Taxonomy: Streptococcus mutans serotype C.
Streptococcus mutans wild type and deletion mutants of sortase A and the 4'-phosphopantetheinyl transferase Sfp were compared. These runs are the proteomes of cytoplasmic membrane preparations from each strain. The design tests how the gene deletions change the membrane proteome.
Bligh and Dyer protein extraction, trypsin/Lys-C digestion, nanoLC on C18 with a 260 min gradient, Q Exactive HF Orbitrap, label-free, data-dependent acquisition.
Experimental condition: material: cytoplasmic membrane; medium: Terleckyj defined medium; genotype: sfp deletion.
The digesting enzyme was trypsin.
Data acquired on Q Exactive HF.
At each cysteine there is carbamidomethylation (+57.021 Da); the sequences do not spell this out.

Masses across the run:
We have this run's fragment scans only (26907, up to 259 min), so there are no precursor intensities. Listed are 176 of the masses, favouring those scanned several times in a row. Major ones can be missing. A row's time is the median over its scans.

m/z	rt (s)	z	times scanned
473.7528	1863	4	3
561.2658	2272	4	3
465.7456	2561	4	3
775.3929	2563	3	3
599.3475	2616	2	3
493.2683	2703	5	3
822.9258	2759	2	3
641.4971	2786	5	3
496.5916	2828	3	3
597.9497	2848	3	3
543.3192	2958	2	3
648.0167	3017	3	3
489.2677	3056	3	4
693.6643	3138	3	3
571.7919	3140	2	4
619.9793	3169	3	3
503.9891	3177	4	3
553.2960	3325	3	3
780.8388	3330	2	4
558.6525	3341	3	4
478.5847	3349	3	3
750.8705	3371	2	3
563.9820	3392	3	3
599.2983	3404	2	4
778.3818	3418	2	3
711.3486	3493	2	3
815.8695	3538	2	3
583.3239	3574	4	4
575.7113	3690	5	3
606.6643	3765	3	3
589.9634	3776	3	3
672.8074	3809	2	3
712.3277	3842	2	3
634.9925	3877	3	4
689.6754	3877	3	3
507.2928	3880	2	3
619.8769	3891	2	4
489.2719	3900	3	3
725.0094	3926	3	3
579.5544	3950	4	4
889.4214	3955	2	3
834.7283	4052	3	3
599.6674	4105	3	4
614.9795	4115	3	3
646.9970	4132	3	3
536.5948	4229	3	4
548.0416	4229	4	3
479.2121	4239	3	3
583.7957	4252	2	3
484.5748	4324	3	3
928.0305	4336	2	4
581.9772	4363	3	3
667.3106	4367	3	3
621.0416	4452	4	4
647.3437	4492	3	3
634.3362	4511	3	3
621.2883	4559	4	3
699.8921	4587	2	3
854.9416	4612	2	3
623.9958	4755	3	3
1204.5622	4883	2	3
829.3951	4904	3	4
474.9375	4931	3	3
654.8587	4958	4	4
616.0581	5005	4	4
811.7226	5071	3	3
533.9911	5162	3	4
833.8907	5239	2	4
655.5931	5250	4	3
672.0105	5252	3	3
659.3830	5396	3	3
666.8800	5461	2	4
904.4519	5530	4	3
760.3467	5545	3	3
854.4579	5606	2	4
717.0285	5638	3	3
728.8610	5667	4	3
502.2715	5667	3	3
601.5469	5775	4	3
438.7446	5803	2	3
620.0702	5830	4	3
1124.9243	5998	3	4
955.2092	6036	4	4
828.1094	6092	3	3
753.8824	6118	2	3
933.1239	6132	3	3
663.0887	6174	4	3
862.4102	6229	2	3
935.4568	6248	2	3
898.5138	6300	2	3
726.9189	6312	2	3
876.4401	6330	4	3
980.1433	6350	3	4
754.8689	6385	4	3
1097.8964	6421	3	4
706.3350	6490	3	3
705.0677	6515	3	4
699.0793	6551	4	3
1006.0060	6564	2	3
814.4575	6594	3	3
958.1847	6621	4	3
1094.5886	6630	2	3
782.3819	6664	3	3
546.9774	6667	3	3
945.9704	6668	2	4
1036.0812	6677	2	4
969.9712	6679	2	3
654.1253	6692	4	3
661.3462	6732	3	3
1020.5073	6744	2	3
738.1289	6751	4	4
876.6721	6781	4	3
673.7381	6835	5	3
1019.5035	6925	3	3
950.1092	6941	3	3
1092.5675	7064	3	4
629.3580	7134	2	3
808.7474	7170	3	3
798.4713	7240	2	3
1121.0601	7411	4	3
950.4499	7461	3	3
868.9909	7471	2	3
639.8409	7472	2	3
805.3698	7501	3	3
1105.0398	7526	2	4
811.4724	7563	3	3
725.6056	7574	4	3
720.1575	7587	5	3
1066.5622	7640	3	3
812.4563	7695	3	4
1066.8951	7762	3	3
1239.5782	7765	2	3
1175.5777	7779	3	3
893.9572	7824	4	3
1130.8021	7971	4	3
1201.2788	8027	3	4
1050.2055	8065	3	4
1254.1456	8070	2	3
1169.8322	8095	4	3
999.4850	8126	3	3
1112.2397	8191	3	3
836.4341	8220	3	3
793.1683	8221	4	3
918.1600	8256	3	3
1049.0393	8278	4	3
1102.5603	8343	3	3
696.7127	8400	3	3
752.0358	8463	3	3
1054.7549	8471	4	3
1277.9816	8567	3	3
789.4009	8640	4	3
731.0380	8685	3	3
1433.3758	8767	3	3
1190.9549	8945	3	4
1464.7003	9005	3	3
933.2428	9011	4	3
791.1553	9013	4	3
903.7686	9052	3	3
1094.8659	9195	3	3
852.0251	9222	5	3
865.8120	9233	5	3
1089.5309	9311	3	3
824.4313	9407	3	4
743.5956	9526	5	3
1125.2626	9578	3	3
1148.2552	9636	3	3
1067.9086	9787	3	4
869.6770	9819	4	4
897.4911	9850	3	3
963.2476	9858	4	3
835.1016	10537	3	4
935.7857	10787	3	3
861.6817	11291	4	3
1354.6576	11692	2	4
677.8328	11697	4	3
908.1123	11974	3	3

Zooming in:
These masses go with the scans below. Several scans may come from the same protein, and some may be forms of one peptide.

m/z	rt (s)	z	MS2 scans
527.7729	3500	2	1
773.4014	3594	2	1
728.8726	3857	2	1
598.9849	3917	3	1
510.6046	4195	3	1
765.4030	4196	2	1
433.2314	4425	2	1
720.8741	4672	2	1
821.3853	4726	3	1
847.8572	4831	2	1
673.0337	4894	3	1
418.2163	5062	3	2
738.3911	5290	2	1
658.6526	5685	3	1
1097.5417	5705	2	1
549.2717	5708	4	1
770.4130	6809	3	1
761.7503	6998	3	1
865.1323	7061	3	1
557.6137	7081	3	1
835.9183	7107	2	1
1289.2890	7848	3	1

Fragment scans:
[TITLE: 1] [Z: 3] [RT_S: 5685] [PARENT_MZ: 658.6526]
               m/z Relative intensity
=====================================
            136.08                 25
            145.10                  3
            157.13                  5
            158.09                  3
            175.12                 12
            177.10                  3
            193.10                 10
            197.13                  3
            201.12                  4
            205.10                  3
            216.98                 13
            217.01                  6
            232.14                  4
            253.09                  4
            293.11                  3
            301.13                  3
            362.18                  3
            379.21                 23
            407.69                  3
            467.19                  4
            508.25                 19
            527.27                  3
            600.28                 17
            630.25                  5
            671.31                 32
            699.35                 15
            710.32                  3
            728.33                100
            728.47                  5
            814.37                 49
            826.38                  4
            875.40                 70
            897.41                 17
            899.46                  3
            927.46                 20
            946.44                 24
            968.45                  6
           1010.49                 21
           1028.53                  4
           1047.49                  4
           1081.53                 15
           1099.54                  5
Best match: LAYHDVDLTAFGYEFGR - 0.99
Source protein: adenosylhomocysteine nucleosidase (IGS65_000600, A0AAX1K3F0)
Ions assigned: immonium Y (136.08), a2 (157.13), y1-NH3 (158.09), y1 (175.12), internal FG-CO (177.10), internal FG (205.10), y2 (232.14), internal HD (253.09), internal YE (293.11), internal YH (301.13), y3-NH3 (362.18), y3 (379.21), b7++ (407.69), internal HDVD (467.19), y4 (508.25), b5 (600.28), y5 (671.31), b6 (699.35), y6-H2O (710.32), y6 (728.33), b7 (814.37), y7 (875.40), a8 (899.46), b8 (927.46), y8 (946.44), b9-H2O (1010.49), y9 (1047.49), b10-H2O (1081.53), b10 (1099.54)

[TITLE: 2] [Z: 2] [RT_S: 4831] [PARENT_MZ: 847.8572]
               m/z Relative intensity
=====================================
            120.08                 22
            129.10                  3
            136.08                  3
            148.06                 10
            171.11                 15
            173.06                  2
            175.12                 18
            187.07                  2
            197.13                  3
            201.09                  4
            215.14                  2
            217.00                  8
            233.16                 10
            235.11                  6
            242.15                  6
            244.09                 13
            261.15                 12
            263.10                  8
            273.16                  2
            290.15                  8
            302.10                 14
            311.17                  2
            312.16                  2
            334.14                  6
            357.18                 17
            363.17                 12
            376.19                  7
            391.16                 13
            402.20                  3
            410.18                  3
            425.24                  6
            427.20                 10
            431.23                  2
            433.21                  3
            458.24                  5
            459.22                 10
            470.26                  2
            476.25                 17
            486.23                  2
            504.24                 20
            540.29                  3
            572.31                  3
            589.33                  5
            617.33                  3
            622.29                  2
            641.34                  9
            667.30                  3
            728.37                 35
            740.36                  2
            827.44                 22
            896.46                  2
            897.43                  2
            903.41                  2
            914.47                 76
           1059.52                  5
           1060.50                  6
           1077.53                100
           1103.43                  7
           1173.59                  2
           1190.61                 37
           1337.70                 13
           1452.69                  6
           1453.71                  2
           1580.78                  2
Best match: DGEITEDSQQMAELE - 0.90
Source protein: ABC transporter ATP-binding protein (IGS65_003820, A0AAX1K4E5)
Ions assigned: y1 (148.06), b2 (173.06), y2 (261.15), b3 (302.10), b10 (1103.43)

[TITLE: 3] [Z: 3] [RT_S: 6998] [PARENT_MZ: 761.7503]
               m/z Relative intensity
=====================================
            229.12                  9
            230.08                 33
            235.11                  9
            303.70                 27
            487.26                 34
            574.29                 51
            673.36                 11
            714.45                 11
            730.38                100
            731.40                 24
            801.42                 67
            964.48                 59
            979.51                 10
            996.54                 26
Best match: LDALQNVELPLIYAGVSPSQR - 0.90
Source protein: ABC transporter ATP-binding protein (IGS65_003820, A0AAX1K4E5)
Ions assigned: b2 (229.12), internal YA (235.11), y4 (487.26), y5 (574.29), y6 (673.36), y7 (730.38), y8 (801.42), y9 (964.48), b9-NH3 (979.51), b9 (996.54)

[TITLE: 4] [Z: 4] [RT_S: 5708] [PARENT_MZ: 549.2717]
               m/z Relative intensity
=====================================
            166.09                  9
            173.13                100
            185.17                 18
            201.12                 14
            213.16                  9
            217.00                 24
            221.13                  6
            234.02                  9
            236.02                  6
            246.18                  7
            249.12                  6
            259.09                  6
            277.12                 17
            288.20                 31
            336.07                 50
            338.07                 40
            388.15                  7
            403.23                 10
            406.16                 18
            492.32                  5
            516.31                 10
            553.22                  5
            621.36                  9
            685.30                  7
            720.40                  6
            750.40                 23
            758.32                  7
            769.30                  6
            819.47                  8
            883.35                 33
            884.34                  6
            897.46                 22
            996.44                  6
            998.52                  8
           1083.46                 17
Best match: SISDTAAHDANITFEEFVVK - 0.90
Source protein: adenosylhomocysteine nucleosidase (IGS65_000600, A0AAX1K3F0)
Ions assigned: y3++ (173.13), b2 (201.12), y2 (246.18), internal FEE (406.16), y4 (492.32), internal FEEF (553.22), y5 (621.36), y6 (750.40), y7 (897.46), y8 (998.52), b11 (1083.46)

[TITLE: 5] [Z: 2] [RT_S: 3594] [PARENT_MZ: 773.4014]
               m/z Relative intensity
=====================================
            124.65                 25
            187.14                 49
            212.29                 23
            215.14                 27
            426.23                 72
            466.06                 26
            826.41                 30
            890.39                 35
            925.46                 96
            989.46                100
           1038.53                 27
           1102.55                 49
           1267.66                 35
Best match: TISAAIVEVEPGGM[Oxidation]R - 0.90
Source protein: Cupin type-1 domain-containing protein (SMU_139, Q8DWC5)
Ions assigned: a2 (187.14), b2 (215.14), b5-H2O (426.23), y8-CH4SO (826.41), y8 (890.39), y9 (989.46), y10 (1102.55), y13-CH4SO (1267.66)

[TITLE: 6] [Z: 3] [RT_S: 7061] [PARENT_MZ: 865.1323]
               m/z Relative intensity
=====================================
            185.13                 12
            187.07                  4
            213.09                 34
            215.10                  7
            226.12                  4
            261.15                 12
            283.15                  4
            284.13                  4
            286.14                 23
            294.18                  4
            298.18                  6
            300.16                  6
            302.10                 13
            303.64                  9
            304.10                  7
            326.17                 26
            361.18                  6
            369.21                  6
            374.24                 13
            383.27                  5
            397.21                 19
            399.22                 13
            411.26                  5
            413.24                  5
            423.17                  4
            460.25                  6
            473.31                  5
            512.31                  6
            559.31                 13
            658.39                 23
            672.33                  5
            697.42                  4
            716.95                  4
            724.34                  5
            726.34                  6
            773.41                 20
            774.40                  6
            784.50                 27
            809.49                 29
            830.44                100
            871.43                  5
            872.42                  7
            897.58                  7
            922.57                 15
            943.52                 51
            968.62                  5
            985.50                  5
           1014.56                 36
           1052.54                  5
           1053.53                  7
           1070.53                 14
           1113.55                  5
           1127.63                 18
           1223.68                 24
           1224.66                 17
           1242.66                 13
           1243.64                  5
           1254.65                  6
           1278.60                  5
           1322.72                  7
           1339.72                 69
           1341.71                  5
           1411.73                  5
Best match: VDALINTGSAGALAPDLAIGDVVVADR - 0.99
Source protein: adenosylhomocysteine nucleosidase (IGS65_000600, A0AAX1K3F0)
Ions assigned: internal AL (185.13), internal DA (187.07), internal PD (213.09), b2 (215.10), b3 (286.14), internal DAL (300.16), internal PDL (326.17), y3 (361.18), internal LAPD (397.21), b4 (399.22), y4 (460.25), b5 (512.31), y5 (559.31), y6 (658.39), y7 (773.41), y8 (830.44), y9 (943.52), y10 (1014.56), b12-H2O (1052.54), b12-NH3 (1053.53), b12 (1070.53), y11 (1127.63), y12-H2O (1224.66), y12 (1242.66), b14 (1254.65), y13-NH3 (1322.72), y13 (1339.72)

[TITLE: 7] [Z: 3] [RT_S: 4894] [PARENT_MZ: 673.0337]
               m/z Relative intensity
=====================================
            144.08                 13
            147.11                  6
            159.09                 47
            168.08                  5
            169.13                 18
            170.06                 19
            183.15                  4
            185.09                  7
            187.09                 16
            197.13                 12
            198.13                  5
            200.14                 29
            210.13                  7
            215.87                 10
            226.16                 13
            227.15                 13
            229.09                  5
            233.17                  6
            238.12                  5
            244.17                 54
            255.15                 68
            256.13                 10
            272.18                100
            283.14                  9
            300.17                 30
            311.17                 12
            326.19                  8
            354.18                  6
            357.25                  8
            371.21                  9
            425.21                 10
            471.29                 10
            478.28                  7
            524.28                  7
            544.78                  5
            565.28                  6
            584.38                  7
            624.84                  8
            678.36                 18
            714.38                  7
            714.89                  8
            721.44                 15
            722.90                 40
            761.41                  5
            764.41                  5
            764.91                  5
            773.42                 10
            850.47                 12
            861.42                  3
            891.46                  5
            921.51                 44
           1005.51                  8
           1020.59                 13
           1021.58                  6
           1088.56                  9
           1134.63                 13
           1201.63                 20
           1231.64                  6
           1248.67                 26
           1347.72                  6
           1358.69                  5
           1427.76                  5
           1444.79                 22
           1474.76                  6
Best match: WLATTPVNNVAEHLNLPK - 0.99
Source protein: Cupin type-1 domain-containing protein (SMU_139, Q8DWC5)
Ions assigned: y1 (147.11), immonium W (159.09), internal PV-CO (169.13), internal PV (197.13), y2-H2O (226.16), internal NN (229.09), y2 (244.17), a2 (272.18), b2 (300.17), internal PVN (311.17), y3 (357.25), b3 (371.21), internal PVNN (425.21), y4 (471.29), internal HLNL (478.28), internal PVNNV (524.28), y5 (584.38), y11++ (624.84), y13-NH3++ (714.38), y13-NH3++ M+1 (714.89), y6 (721.44), y13++ (722.90), y14-H2O++ (764.41), y14-H2O++ M+1 (764.91), y14++ (773.42), y7 (850.47), y8 (921.51), y9 (1020.59), y10 (1134.63), y11-NH3 (1231.64), y11 (1248.67), y13-NH3 (1427.76), y13 (1444.79)

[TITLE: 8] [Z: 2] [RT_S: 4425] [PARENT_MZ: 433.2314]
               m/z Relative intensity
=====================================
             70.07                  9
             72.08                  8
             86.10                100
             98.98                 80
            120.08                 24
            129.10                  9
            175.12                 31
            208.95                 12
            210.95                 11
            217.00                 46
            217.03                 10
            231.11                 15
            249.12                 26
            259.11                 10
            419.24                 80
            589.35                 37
Best match: EFGLPFR - 0.95
Source protein: SseB family protein (IGS65_008415, A0AAX1K266)
Ions assigned: immonium P (70.07), immonium L/I (86.10), immonium F (120.08), y1 (175.12), a2 (249.12), b2-H2O (259.11), y3 (419.24), y5 (589.35)

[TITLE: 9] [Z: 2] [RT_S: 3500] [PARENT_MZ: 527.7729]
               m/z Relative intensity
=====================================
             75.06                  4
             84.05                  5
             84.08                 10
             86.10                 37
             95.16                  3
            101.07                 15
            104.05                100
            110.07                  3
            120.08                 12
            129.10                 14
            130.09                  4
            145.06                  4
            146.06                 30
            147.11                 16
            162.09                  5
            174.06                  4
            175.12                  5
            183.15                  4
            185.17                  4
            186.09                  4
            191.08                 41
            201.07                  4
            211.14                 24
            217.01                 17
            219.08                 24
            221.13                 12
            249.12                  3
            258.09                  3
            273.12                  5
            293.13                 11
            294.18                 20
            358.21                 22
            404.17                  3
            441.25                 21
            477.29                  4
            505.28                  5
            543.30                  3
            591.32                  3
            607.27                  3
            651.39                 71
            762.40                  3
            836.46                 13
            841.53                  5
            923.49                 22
Best match: MSGQPLFFK - 0.99
Source protein: adenosylhomocysteine nucleosidase (IGS65_000600, A0AAX1K3F0)
Ions assigned: immonium Q-NH3 (84.05), immonium K-NH3 (84.08), immonium L/I (86.10), immonium Q (101.07), immonium M (104.05), immonium F (120.08), y1-H2O (129.10), y1-NH3 (130.09), internal SG (145.06), y1 (147.11), internal PL-CO (183.15), internal GQ (186.09), a2 (191.08), b2-H2O (201.07), internal PL (211.14), b2 (219.08), b3-H2O (258.09), internal SGQ (273.12), y2 (294.18), internal PLF (358.21), y3 (441.25), internal PLFF (505.28), y5 (651.39), y7 (836.46), y8 (923.49)

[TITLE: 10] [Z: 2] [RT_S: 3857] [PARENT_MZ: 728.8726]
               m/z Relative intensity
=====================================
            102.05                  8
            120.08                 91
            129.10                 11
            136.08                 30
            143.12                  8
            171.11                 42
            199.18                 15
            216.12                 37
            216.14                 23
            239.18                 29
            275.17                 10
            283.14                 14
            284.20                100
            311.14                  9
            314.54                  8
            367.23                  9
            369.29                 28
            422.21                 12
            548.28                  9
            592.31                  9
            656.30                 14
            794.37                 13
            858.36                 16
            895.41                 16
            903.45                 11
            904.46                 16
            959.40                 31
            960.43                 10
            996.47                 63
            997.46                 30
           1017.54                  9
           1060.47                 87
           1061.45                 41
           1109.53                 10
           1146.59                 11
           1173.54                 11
Best match: IGLITTSDSFM[Oxidation]AGK - 0.99
Source protein: adenosylhomocysteine nucleosidase (IGS65_000600, A0AAX1K3F0)
Ions assigned: immonium F (120.08), y1-H2O (129.10), a2 (143.12), b2 (171.11), y3 (275.17), b3 (284.20), y4 (422.21), y6-CH4SO (592.31), y6 (656.30), y8-CH4SO (794.37), y8 (858.36), y9-CH4SO (895.41), y9 (959.40), b10-H2O (1017.54), y10 (1060.47), y11 (1173.54)

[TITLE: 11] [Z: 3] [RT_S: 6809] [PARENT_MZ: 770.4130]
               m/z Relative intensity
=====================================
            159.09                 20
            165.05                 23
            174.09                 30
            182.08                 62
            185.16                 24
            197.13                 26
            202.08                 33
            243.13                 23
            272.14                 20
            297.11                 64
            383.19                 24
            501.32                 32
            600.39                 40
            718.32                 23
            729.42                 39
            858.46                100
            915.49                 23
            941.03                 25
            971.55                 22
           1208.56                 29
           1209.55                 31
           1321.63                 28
Best match: QNWVERPSLDILEEVIVNR - 0.90
Source protein: SseB family protein (IGS65_008415, A0AAX1K266)
Ions assigned: immonium W (159.09), internal LE (243.13), y2-NH3 (272.14), y4 (501.32), y5 (600.39), y6 (729.42), y7 (858.46), y16++ (941.03), y8 (971.55), b10-NH3 (1208.56), b10-NH3 M+1 (1209.55), b11-NH3 (1321.63)

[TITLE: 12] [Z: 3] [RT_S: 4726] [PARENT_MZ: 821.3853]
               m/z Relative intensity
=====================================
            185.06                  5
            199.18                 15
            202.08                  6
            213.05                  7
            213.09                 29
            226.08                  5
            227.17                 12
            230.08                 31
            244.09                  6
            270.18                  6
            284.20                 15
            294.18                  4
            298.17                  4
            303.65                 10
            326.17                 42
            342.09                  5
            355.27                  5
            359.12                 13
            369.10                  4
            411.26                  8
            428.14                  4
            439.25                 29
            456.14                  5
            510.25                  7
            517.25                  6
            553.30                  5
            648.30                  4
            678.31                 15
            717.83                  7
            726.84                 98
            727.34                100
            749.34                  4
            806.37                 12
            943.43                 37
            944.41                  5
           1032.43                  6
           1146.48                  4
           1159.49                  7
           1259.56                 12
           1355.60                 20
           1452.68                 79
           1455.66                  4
Best match: DNENPDILVPPVTDHGTMPNMR - 0.90
Source protein: Cupin type-1 domain-containing protein (SMU_139, Q8DWC5)
Ions assigned: internal IL-CO (199.18), a2 (202.08), b2-NH3 (213.05), internal PD (213.09), internal NE-H2O (226.08), internal IL (227.17), b2 (230.08), internal NE (244.09), internal VPP (294.18), internal PVT (298.17), internal PDI (326.17), b3-NH3 (342.09), b3 (359.12), internal PDIL (439.25), b4-NH3 (456.14), y4 (517.25), y5 (648.30), y12++ (678.31), y13-H2O++ (717.83), y13++ (726.84), y13++ M+1 (727.34), y6 (749.34), y7 (806.37), y8 (943.43), y10 (1159.49), y12 (1355.60), y13 (1452.68)

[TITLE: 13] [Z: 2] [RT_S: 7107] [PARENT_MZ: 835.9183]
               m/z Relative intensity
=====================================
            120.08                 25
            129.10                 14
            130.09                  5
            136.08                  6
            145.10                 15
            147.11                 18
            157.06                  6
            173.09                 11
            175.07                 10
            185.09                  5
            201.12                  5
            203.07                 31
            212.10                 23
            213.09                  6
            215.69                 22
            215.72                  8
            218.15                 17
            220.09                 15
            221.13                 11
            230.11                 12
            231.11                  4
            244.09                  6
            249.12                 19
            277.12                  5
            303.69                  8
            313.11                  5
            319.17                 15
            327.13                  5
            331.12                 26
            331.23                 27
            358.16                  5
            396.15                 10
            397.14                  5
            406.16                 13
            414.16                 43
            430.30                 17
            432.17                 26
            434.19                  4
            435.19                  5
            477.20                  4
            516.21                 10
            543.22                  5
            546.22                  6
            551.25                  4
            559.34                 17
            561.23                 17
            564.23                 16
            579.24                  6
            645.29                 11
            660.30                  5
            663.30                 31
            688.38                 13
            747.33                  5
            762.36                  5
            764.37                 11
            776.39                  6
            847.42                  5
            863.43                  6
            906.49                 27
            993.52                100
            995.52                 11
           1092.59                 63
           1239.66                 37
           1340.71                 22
Best match: SDQTFVSAFEEVLAK - 0.99
Source protein: adenosylhomocysteine nucleosidase (IGS65_000600, A0AAX1K3F0)
Ions assigned: immonium F (120.08), y1-H2O (129.10), y1-NH3 (130.09), y1 (147.11), a2 (175.07), y2-NH3 (201.12), b2 (203.07), internal QT-H2O (212.10), y2 (218.15), internal TF-CO (221.13), internal QT (230.11), internal TF-H2O (231.11), internal DQ (244.09), internal TF (249.12), internal FE (277.12), b3-H2O (313.11), b3 (331.12), y3 (331.23), internal EEV (358.16), internal FEE (406.16), b4-H2O (414.16), y4 (430.30), b4 (432.17), internal SAFE (435.19), internal AFEE (477.20), a5 (551.25), y5 (559.34), b5-H2O (561.23), b5 (579.24), b6-H2O (660.30), y6 (688.38), b7-H2O (747.33), y8 (906.49), y9 (993.52), y10 (1092.59), y11 (1239.66), y12 (1340.71)

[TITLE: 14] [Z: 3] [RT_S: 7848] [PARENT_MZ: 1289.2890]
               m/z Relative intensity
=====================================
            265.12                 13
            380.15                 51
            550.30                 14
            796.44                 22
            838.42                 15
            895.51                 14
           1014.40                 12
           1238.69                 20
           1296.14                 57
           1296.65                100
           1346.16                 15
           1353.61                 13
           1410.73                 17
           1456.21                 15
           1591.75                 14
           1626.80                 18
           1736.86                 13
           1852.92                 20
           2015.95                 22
Best match: TYDFSAGDVGYVPNVAGHYVQNTGDETLVFVEVFR - 0.90
Source protein: Cupin type-1 domain-containing protein (SMU_139, Q8DWC5)
Ions assigned: b2 (265.12), b3 (380.15), y4 (550.30), y6 (796.44), y7 (895.51), y10 (1238.69), y23++ (1296.14), y23++ M+1 (1296.65), y12 (1410.73), y30++ (1626.80), y15-NH3 (1736.86), y16 (1852.92)

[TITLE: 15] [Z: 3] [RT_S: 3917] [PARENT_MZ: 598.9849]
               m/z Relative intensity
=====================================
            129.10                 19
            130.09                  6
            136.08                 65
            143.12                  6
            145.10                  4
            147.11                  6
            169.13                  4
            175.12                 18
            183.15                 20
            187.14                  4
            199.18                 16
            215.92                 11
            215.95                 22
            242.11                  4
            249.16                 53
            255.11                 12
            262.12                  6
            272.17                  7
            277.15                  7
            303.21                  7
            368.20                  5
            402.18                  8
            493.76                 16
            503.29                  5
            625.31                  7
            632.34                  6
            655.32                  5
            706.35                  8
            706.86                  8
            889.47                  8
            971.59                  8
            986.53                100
Best match: YIFNGTIPGSIEAEKR - 0.90
Source protein: Cupin type-1 domain-containing protein (SMU_139, Q8DWC5)
Ions assigned: immonium Y (136.08), y1 (175.12), internal PGS (242.11), a2 (249.16), internal FN (262.12), b2 (277.15), y2 (303.21), y9++ (493.76), y4 (503.29), y5 (632.34), y8 (889.47), y9 (986.53)

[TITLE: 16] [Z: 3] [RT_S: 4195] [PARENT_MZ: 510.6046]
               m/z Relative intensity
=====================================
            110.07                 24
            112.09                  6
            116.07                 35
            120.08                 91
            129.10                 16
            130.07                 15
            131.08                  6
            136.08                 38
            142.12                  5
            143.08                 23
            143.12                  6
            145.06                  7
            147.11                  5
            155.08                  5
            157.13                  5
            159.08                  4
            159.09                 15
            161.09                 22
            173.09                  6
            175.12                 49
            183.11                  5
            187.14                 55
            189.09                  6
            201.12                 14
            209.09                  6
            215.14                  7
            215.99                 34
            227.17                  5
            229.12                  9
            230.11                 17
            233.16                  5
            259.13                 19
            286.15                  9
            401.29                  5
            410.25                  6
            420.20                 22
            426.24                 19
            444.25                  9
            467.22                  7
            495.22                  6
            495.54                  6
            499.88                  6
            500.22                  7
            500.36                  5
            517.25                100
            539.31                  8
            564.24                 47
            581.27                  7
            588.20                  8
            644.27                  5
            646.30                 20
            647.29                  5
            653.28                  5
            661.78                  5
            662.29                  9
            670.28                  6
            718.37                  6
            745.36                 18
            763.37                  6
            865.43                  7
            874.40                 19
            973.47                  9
Compared with scan 5, the neutral mass is about 16.00 Da lighter. Recurring here: that scan's b2. Moved by the same mass: scan 5's y8 to 874.40, y9 to 973.47.
Best match: TISAAIVEVEPGGMR - 0.99
Source protein: Cupin type-1 domain-containing protein (SMU_139, Q8DWC5)
Ions assigned: immonium R-NH3 (112.09), y1 (175.12), a2 (187.14), b2 (215.14), internal SAA (230.11), y5++ (259.13), y4 (420.20), b5-H2O (426.24), b5 (444.25), y5-NH3 (500.22), y5 (517.25), b6-H2O (539.31), y6 (646.30), y7 (745.36), y8 (874.40), y9 (973.47)

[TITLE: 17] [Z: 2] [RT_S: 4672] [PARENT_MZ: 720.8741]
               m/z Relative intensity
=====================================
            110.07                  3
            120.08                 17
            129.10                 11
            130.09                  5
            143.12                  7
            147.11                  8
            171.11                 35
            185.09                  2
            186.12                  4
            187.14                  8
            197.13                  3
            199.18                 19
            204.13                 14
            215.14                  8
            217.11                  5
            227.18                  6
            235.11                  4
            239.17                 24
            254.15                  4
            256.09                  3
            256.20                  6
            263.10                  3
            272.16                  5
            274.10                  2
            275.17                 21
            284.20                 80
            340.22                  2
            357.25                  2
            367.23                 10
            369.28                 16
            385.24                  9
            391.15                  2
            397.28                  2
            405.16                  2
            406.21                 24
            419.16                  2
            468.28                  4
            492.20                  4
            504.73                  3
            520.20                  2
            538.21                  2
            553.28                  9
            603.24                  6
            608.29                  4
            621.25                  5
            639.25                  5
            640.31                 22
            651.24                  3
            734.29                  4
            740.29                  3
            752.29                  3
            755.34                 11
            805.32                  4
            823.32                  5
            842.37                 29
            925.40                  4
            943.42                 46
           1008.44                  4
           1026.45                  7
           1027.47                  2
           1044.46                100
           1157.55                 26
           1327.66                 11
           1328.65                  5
Relative to scan 10, this peptide measures about 16.00 Da lighter. Shared peaks include scan 10's b2, b3 and y3. Shifted by that mass: scan 10's y4 to 406.21, y6 to 640.31, y8 to 842.37, y9 to 943.42, y10 to 1044.46.
Best match: IGLITTSDSFMAGK - 0.99
Source protein: adenosylhomocysteine nucleosidase (IGS65_000600, A0AAX1K3F0)
Ions assigned: immonium F (120.08), y1-H2O (129.10), y1-NH3 (130.09), a2 (143.12), y1 (147.11), b2 (171.11), y2-H2O (186.12), internal IT-CO (187.14), internal IT-H2O (197.13), internal LI-CO (199.18), y2 (204.13), internal IT (215.14), internal LI (227.18), internal SF (235.11), a3 (256.20), y3 (275.17), b3 (284.20), a4 (369.28), internal GLIT (385.24), b4 (397.28), internal TTSD (405.16), y4 (406.21), y5 (553.28), y6 (640.31), y7 (755.34), y8 (842.37), y9-H2O (925.40), y9 (943.42), y10-H2O (1026.45), y10 (1044.46), y11 (1157.55), y13 (1327.66)

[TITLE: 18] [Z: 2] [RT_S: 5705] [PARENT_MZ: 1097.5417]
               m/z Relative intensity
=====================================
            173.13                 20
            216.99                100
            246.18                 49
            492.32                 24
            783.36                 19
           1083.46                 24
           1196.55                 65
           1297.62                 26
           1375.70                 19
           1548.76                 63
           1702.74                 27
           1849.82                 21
The same neutral mass as scan 4, in a different charge state and at about the same time. Shared peaks include scan 4's b11, y2 and y4.
Best match: SISDTAAHDANITFEEFVVK - 0.90
Source protein: adenosylhomocysteine nucleosidase (IGS65_000600, A0AAX1K3F0)
Ions assigned: a2 (173.13), y2 (246.18), y4 (492.32), b8 (783.36), b11 (1083.46), b12 (1196.55), b13 (1297.62), y13 (1548.76), b16 (1702.74), b17 (1849.82)

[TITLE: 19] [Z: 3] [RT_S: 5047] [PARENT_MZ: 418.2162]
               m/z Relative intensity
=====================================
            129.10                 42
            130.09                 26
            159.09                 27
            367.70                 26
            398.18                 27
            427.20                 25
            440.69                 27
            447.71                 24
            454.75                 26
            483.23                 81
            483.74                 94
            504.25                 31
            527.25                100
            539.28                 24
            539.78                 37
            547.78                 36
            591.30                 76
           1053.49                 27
Best match: FNKELDM[Oxidation]ALR - 0.90
Source protein: SseB family protein (IGS65_008415, A0AAX1K266)
Ions assigned: y6++ (367.70), b7++ (447.71), b8++ (483.23), b9++ (539.78)

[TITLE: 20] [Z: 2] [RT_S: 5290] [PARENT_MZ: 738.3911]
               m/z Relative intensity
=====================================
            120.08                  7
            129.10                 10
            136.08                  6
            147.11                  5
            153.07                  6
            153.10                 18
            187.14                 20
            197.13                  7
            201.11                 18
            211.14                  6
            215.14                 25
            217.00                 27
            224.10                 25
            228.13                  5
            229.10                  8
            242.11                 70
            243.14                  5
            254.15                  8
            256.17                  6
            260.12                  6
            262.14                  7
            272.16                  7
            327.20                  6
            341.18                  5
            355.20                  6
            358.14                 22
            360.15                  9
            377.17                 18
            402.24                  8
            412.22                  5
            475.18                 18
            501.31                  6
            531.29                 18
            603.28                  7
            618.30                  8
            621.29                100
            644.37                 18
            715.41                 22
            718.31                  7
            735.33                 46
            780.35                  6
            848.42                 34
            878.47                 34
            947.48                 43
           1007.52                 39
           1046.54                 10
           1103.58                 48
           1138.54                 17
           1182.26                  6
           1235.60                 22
Best match: ASTLGVVINPFDDK - 0.99
Source protein: SseB family protein (IGS65_008415, A0AAX1K266)
Ions assigned: immonium F (120.08), y1-H2O (129.10), y1 (147.11), internal TL-CO (187.14), internal TL-H2O (197.13), internal TL (215.14), internal IN (228.13), b3-H2O (242.11), internal TLG-H2O (254.15), internal GVV (256.17), b3 (260.12), y2 (262.14), internal TLG (272.16), internal VIN (327.20), b4-H2O (355.20), internal PFD (360.15), y3 (377.17), b5-H2O (412.22), internal PFDD (475.18), y5-H2O (603.28), y5 (621.29), y6-NH3 (718.31), y6 (735.33), y7 (848.42), y8 (947.48), y9 (1046.54), y10 (1103.58)
Further peaks fit a co-eluting peptide: ELPMEYAIELNR (2+), giving b2 (243.14), y4 (531.29), y5 (644.37), y6 (715.41), y7 (878.47), y8 (1007.52)

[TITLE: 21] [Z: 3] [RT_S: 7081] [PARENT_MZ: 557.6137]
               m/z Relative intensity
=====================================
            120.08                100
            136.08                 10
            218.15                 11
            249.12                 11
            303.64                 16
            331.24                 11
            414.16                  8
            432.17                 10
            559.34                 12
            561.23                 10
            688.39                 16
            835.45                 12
The same neutral mass as scan 13, in a different charge state and at about the same time. Shared peaks include that scan's b4, y2, y3, y5 and y6.
Best match: SDQTFVSAFEEVLAK - 0.90
Source protein: adenosylhomocysteine nucleosidase (IGS65_000600, A0AAX1K3F0)
Ions assigned: immonium F (120.08), y2 (218.15), internal TF (249.12), y3 (331.24), b4-H2O (414.16), b4 (432.17), y5 (559.34), b5-H2O (561.23), y6 (688.39), y7 (835.45)

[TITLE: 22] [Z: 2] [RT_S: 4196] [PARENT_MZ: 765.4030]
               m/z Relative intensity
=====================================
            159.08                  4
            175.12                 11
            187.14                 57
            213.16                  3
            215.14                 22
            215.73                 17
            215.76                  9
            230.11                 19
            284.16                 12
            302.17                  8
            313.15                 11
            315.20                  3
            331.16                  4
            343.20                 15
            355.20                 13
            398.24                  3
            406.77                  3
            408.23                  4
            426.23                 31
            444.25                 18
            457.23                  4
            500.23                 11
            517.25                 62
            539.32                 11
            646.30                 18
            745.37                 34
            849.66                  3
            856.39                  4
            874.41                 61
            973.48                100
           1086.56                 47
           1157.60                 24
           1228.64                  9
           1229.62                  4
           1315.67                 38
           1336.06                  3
Same neutral mass as scan 16, at another charge and at about the same time. Shared peaks include that scan's b2, b5, y1, y5, y6, y7, y8 and y9.
Best match: TISAAIVEVEPGGMR - 0.99
Source protein: Cupin type-1 domain-containing protein (SMU_139, Q8DWC5)
Ions assigned: internal SA (159.08), y1 (175.12), a2 (187.14), internal IV (213.16), b2 (215.14), internal SAA (230.11), b3-H2O (284.16), b3 (302.17), internal ISAA (343.20), b4-H2O (355.20), b5-H2O (426.23), b5 (444.25), internal VEVE (457.23), y5-NH3 (500.23), y5 (517.25), b6-H2O (539.32), y6 (646.30), y7 (745.37), y8-H2O (856.39), y8 (874.41), y9 (973.48), y10 (1086.56), y11 (1157.60), y12 (1228.64), y13 (1315.67)

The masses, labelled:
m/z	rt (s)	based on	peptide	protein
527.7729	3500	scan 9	MSGQPLFFK	adenosylhomocysteine nucleosidase (A0AAX1K3F0)
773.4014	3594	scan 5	TISAAIVEVEPGGM[Oxidation]R	Cupin type-1 domain-containing protein (Q8DWC5)
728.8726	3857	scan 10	IGLITTSDSFM[Oxidation]AGK	adenosylhomocysteine nucleosidase (A0AAX1K3F0)
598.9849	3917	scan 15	YIFNGTIPGSIEAEKR	Cupin type-1 domain-containing protein (Q8DWC5)
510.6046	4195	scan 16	TISAAIVEVEPGGMR	Cupin type-1 domain-containing protein (Q8DWC5)
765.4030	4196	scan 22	TISAAIVEVEPGGMR	Cupin type-1 domain-containing protein (Q8DWC5)
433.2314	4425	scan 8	EFGLPFR	SseB family protein (A0AAX1K266)
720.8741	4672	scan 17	IGLITTSDSFMAGK	adenosylhomocysteine nucleosidase (A0AAX1K3F0)
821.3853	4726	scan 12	DNENPDILVPPVTDHGTMPNMR	Cupin type-1 domain-containing protein (Q8DWC5)
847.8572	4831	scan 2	DGEITEDSQQMAELE	ABC transporter ATP-binding protein (A0AAX1K4E5)
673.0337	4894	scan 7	WLATTPVNNVAEHLNLPK	Cupin type-1 domain-containing protein (Q8DWC5)
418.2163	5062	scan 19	FNKELDM[Oxidation]ALR	SseB family protein (A0AAX1K266)
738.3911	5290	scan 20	ASTLGVVINPFDDK	SseB family protein (A0AAX1K266)
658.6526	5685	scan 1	LAYHDVDLTAFGYEFGR	adenosylhomocysteine nucleosidase (A0AAX1K3F0)
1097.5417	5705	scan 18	SISDTAAHDANITFEEFVVK	adenosylhomocysteine nucleosidase (A0AAX1K3F0)
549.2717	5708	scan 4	SISDTAAHDANITFEEFVVK	adenosylhomocysteine nucleosidase (A0AAX1K3F0)
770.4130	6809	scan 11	QNWVERPSLDILEEVIVNR	SseB family protein (A0AAX1K266)
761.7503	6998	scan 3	LDALQNVELPLIYAGVSPSQR	ABC transporter ATP-binding protein (A0AAX1K4E5)
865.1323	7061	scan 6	VDALINTGSAGALAPDLAIGDVVVADR	adenosylhomocysteine nucleosidase (A0AAX1K3F0)
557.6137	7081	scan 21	SDQTFVSAFEEVLAK	adenosylhomocysteine nucleosidase (A0AAX1K3F0)
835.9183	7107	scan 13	SDQTFVSAFEEVLAK	adenosylhomocysteine nucleosidase (A0AAX1K3F0)
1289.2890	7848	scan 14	TYDFSAGDVGYVPNVAGHYVQNTGDETLVFVEVFR	Cupin type-1 domain-containing protein (Q8DWC5)

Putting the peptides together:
- Scans 1, 4, 6, 9, 10, 13, 17, 18 and 21: 6 peptides of adenosylhomocysteine nucleosidase (IGS65_000600, A0AAX1K3F0). These scans cover residues 68-135, 142-155 and 194-213 of its 230 residues.
- Scans 2 and 3: 2 peptides of ABC transporter ATP-binding protein (IGS65_003820, A0AAX1K4E5). These scans cover residues 104-124 and 221-235 of its 235 residues.
- Scans 5, 7, 12, 14, 15, 16 and 22: 5 peptides of Cupin type-1 domain-containing protein (SMU_139, Q8DWC5). These scans cover residues 29-50, 201-216, 257-271, 303-337 and 349-366 of its 394 residues.
- Scans 8, 11, 19 and 20: 4 peptides of SseB family protein (IGS65_008415, A0AAX1K266). These scans cover residues 5-14, 77-95, 196-202 and 223-236 of its 246 residues.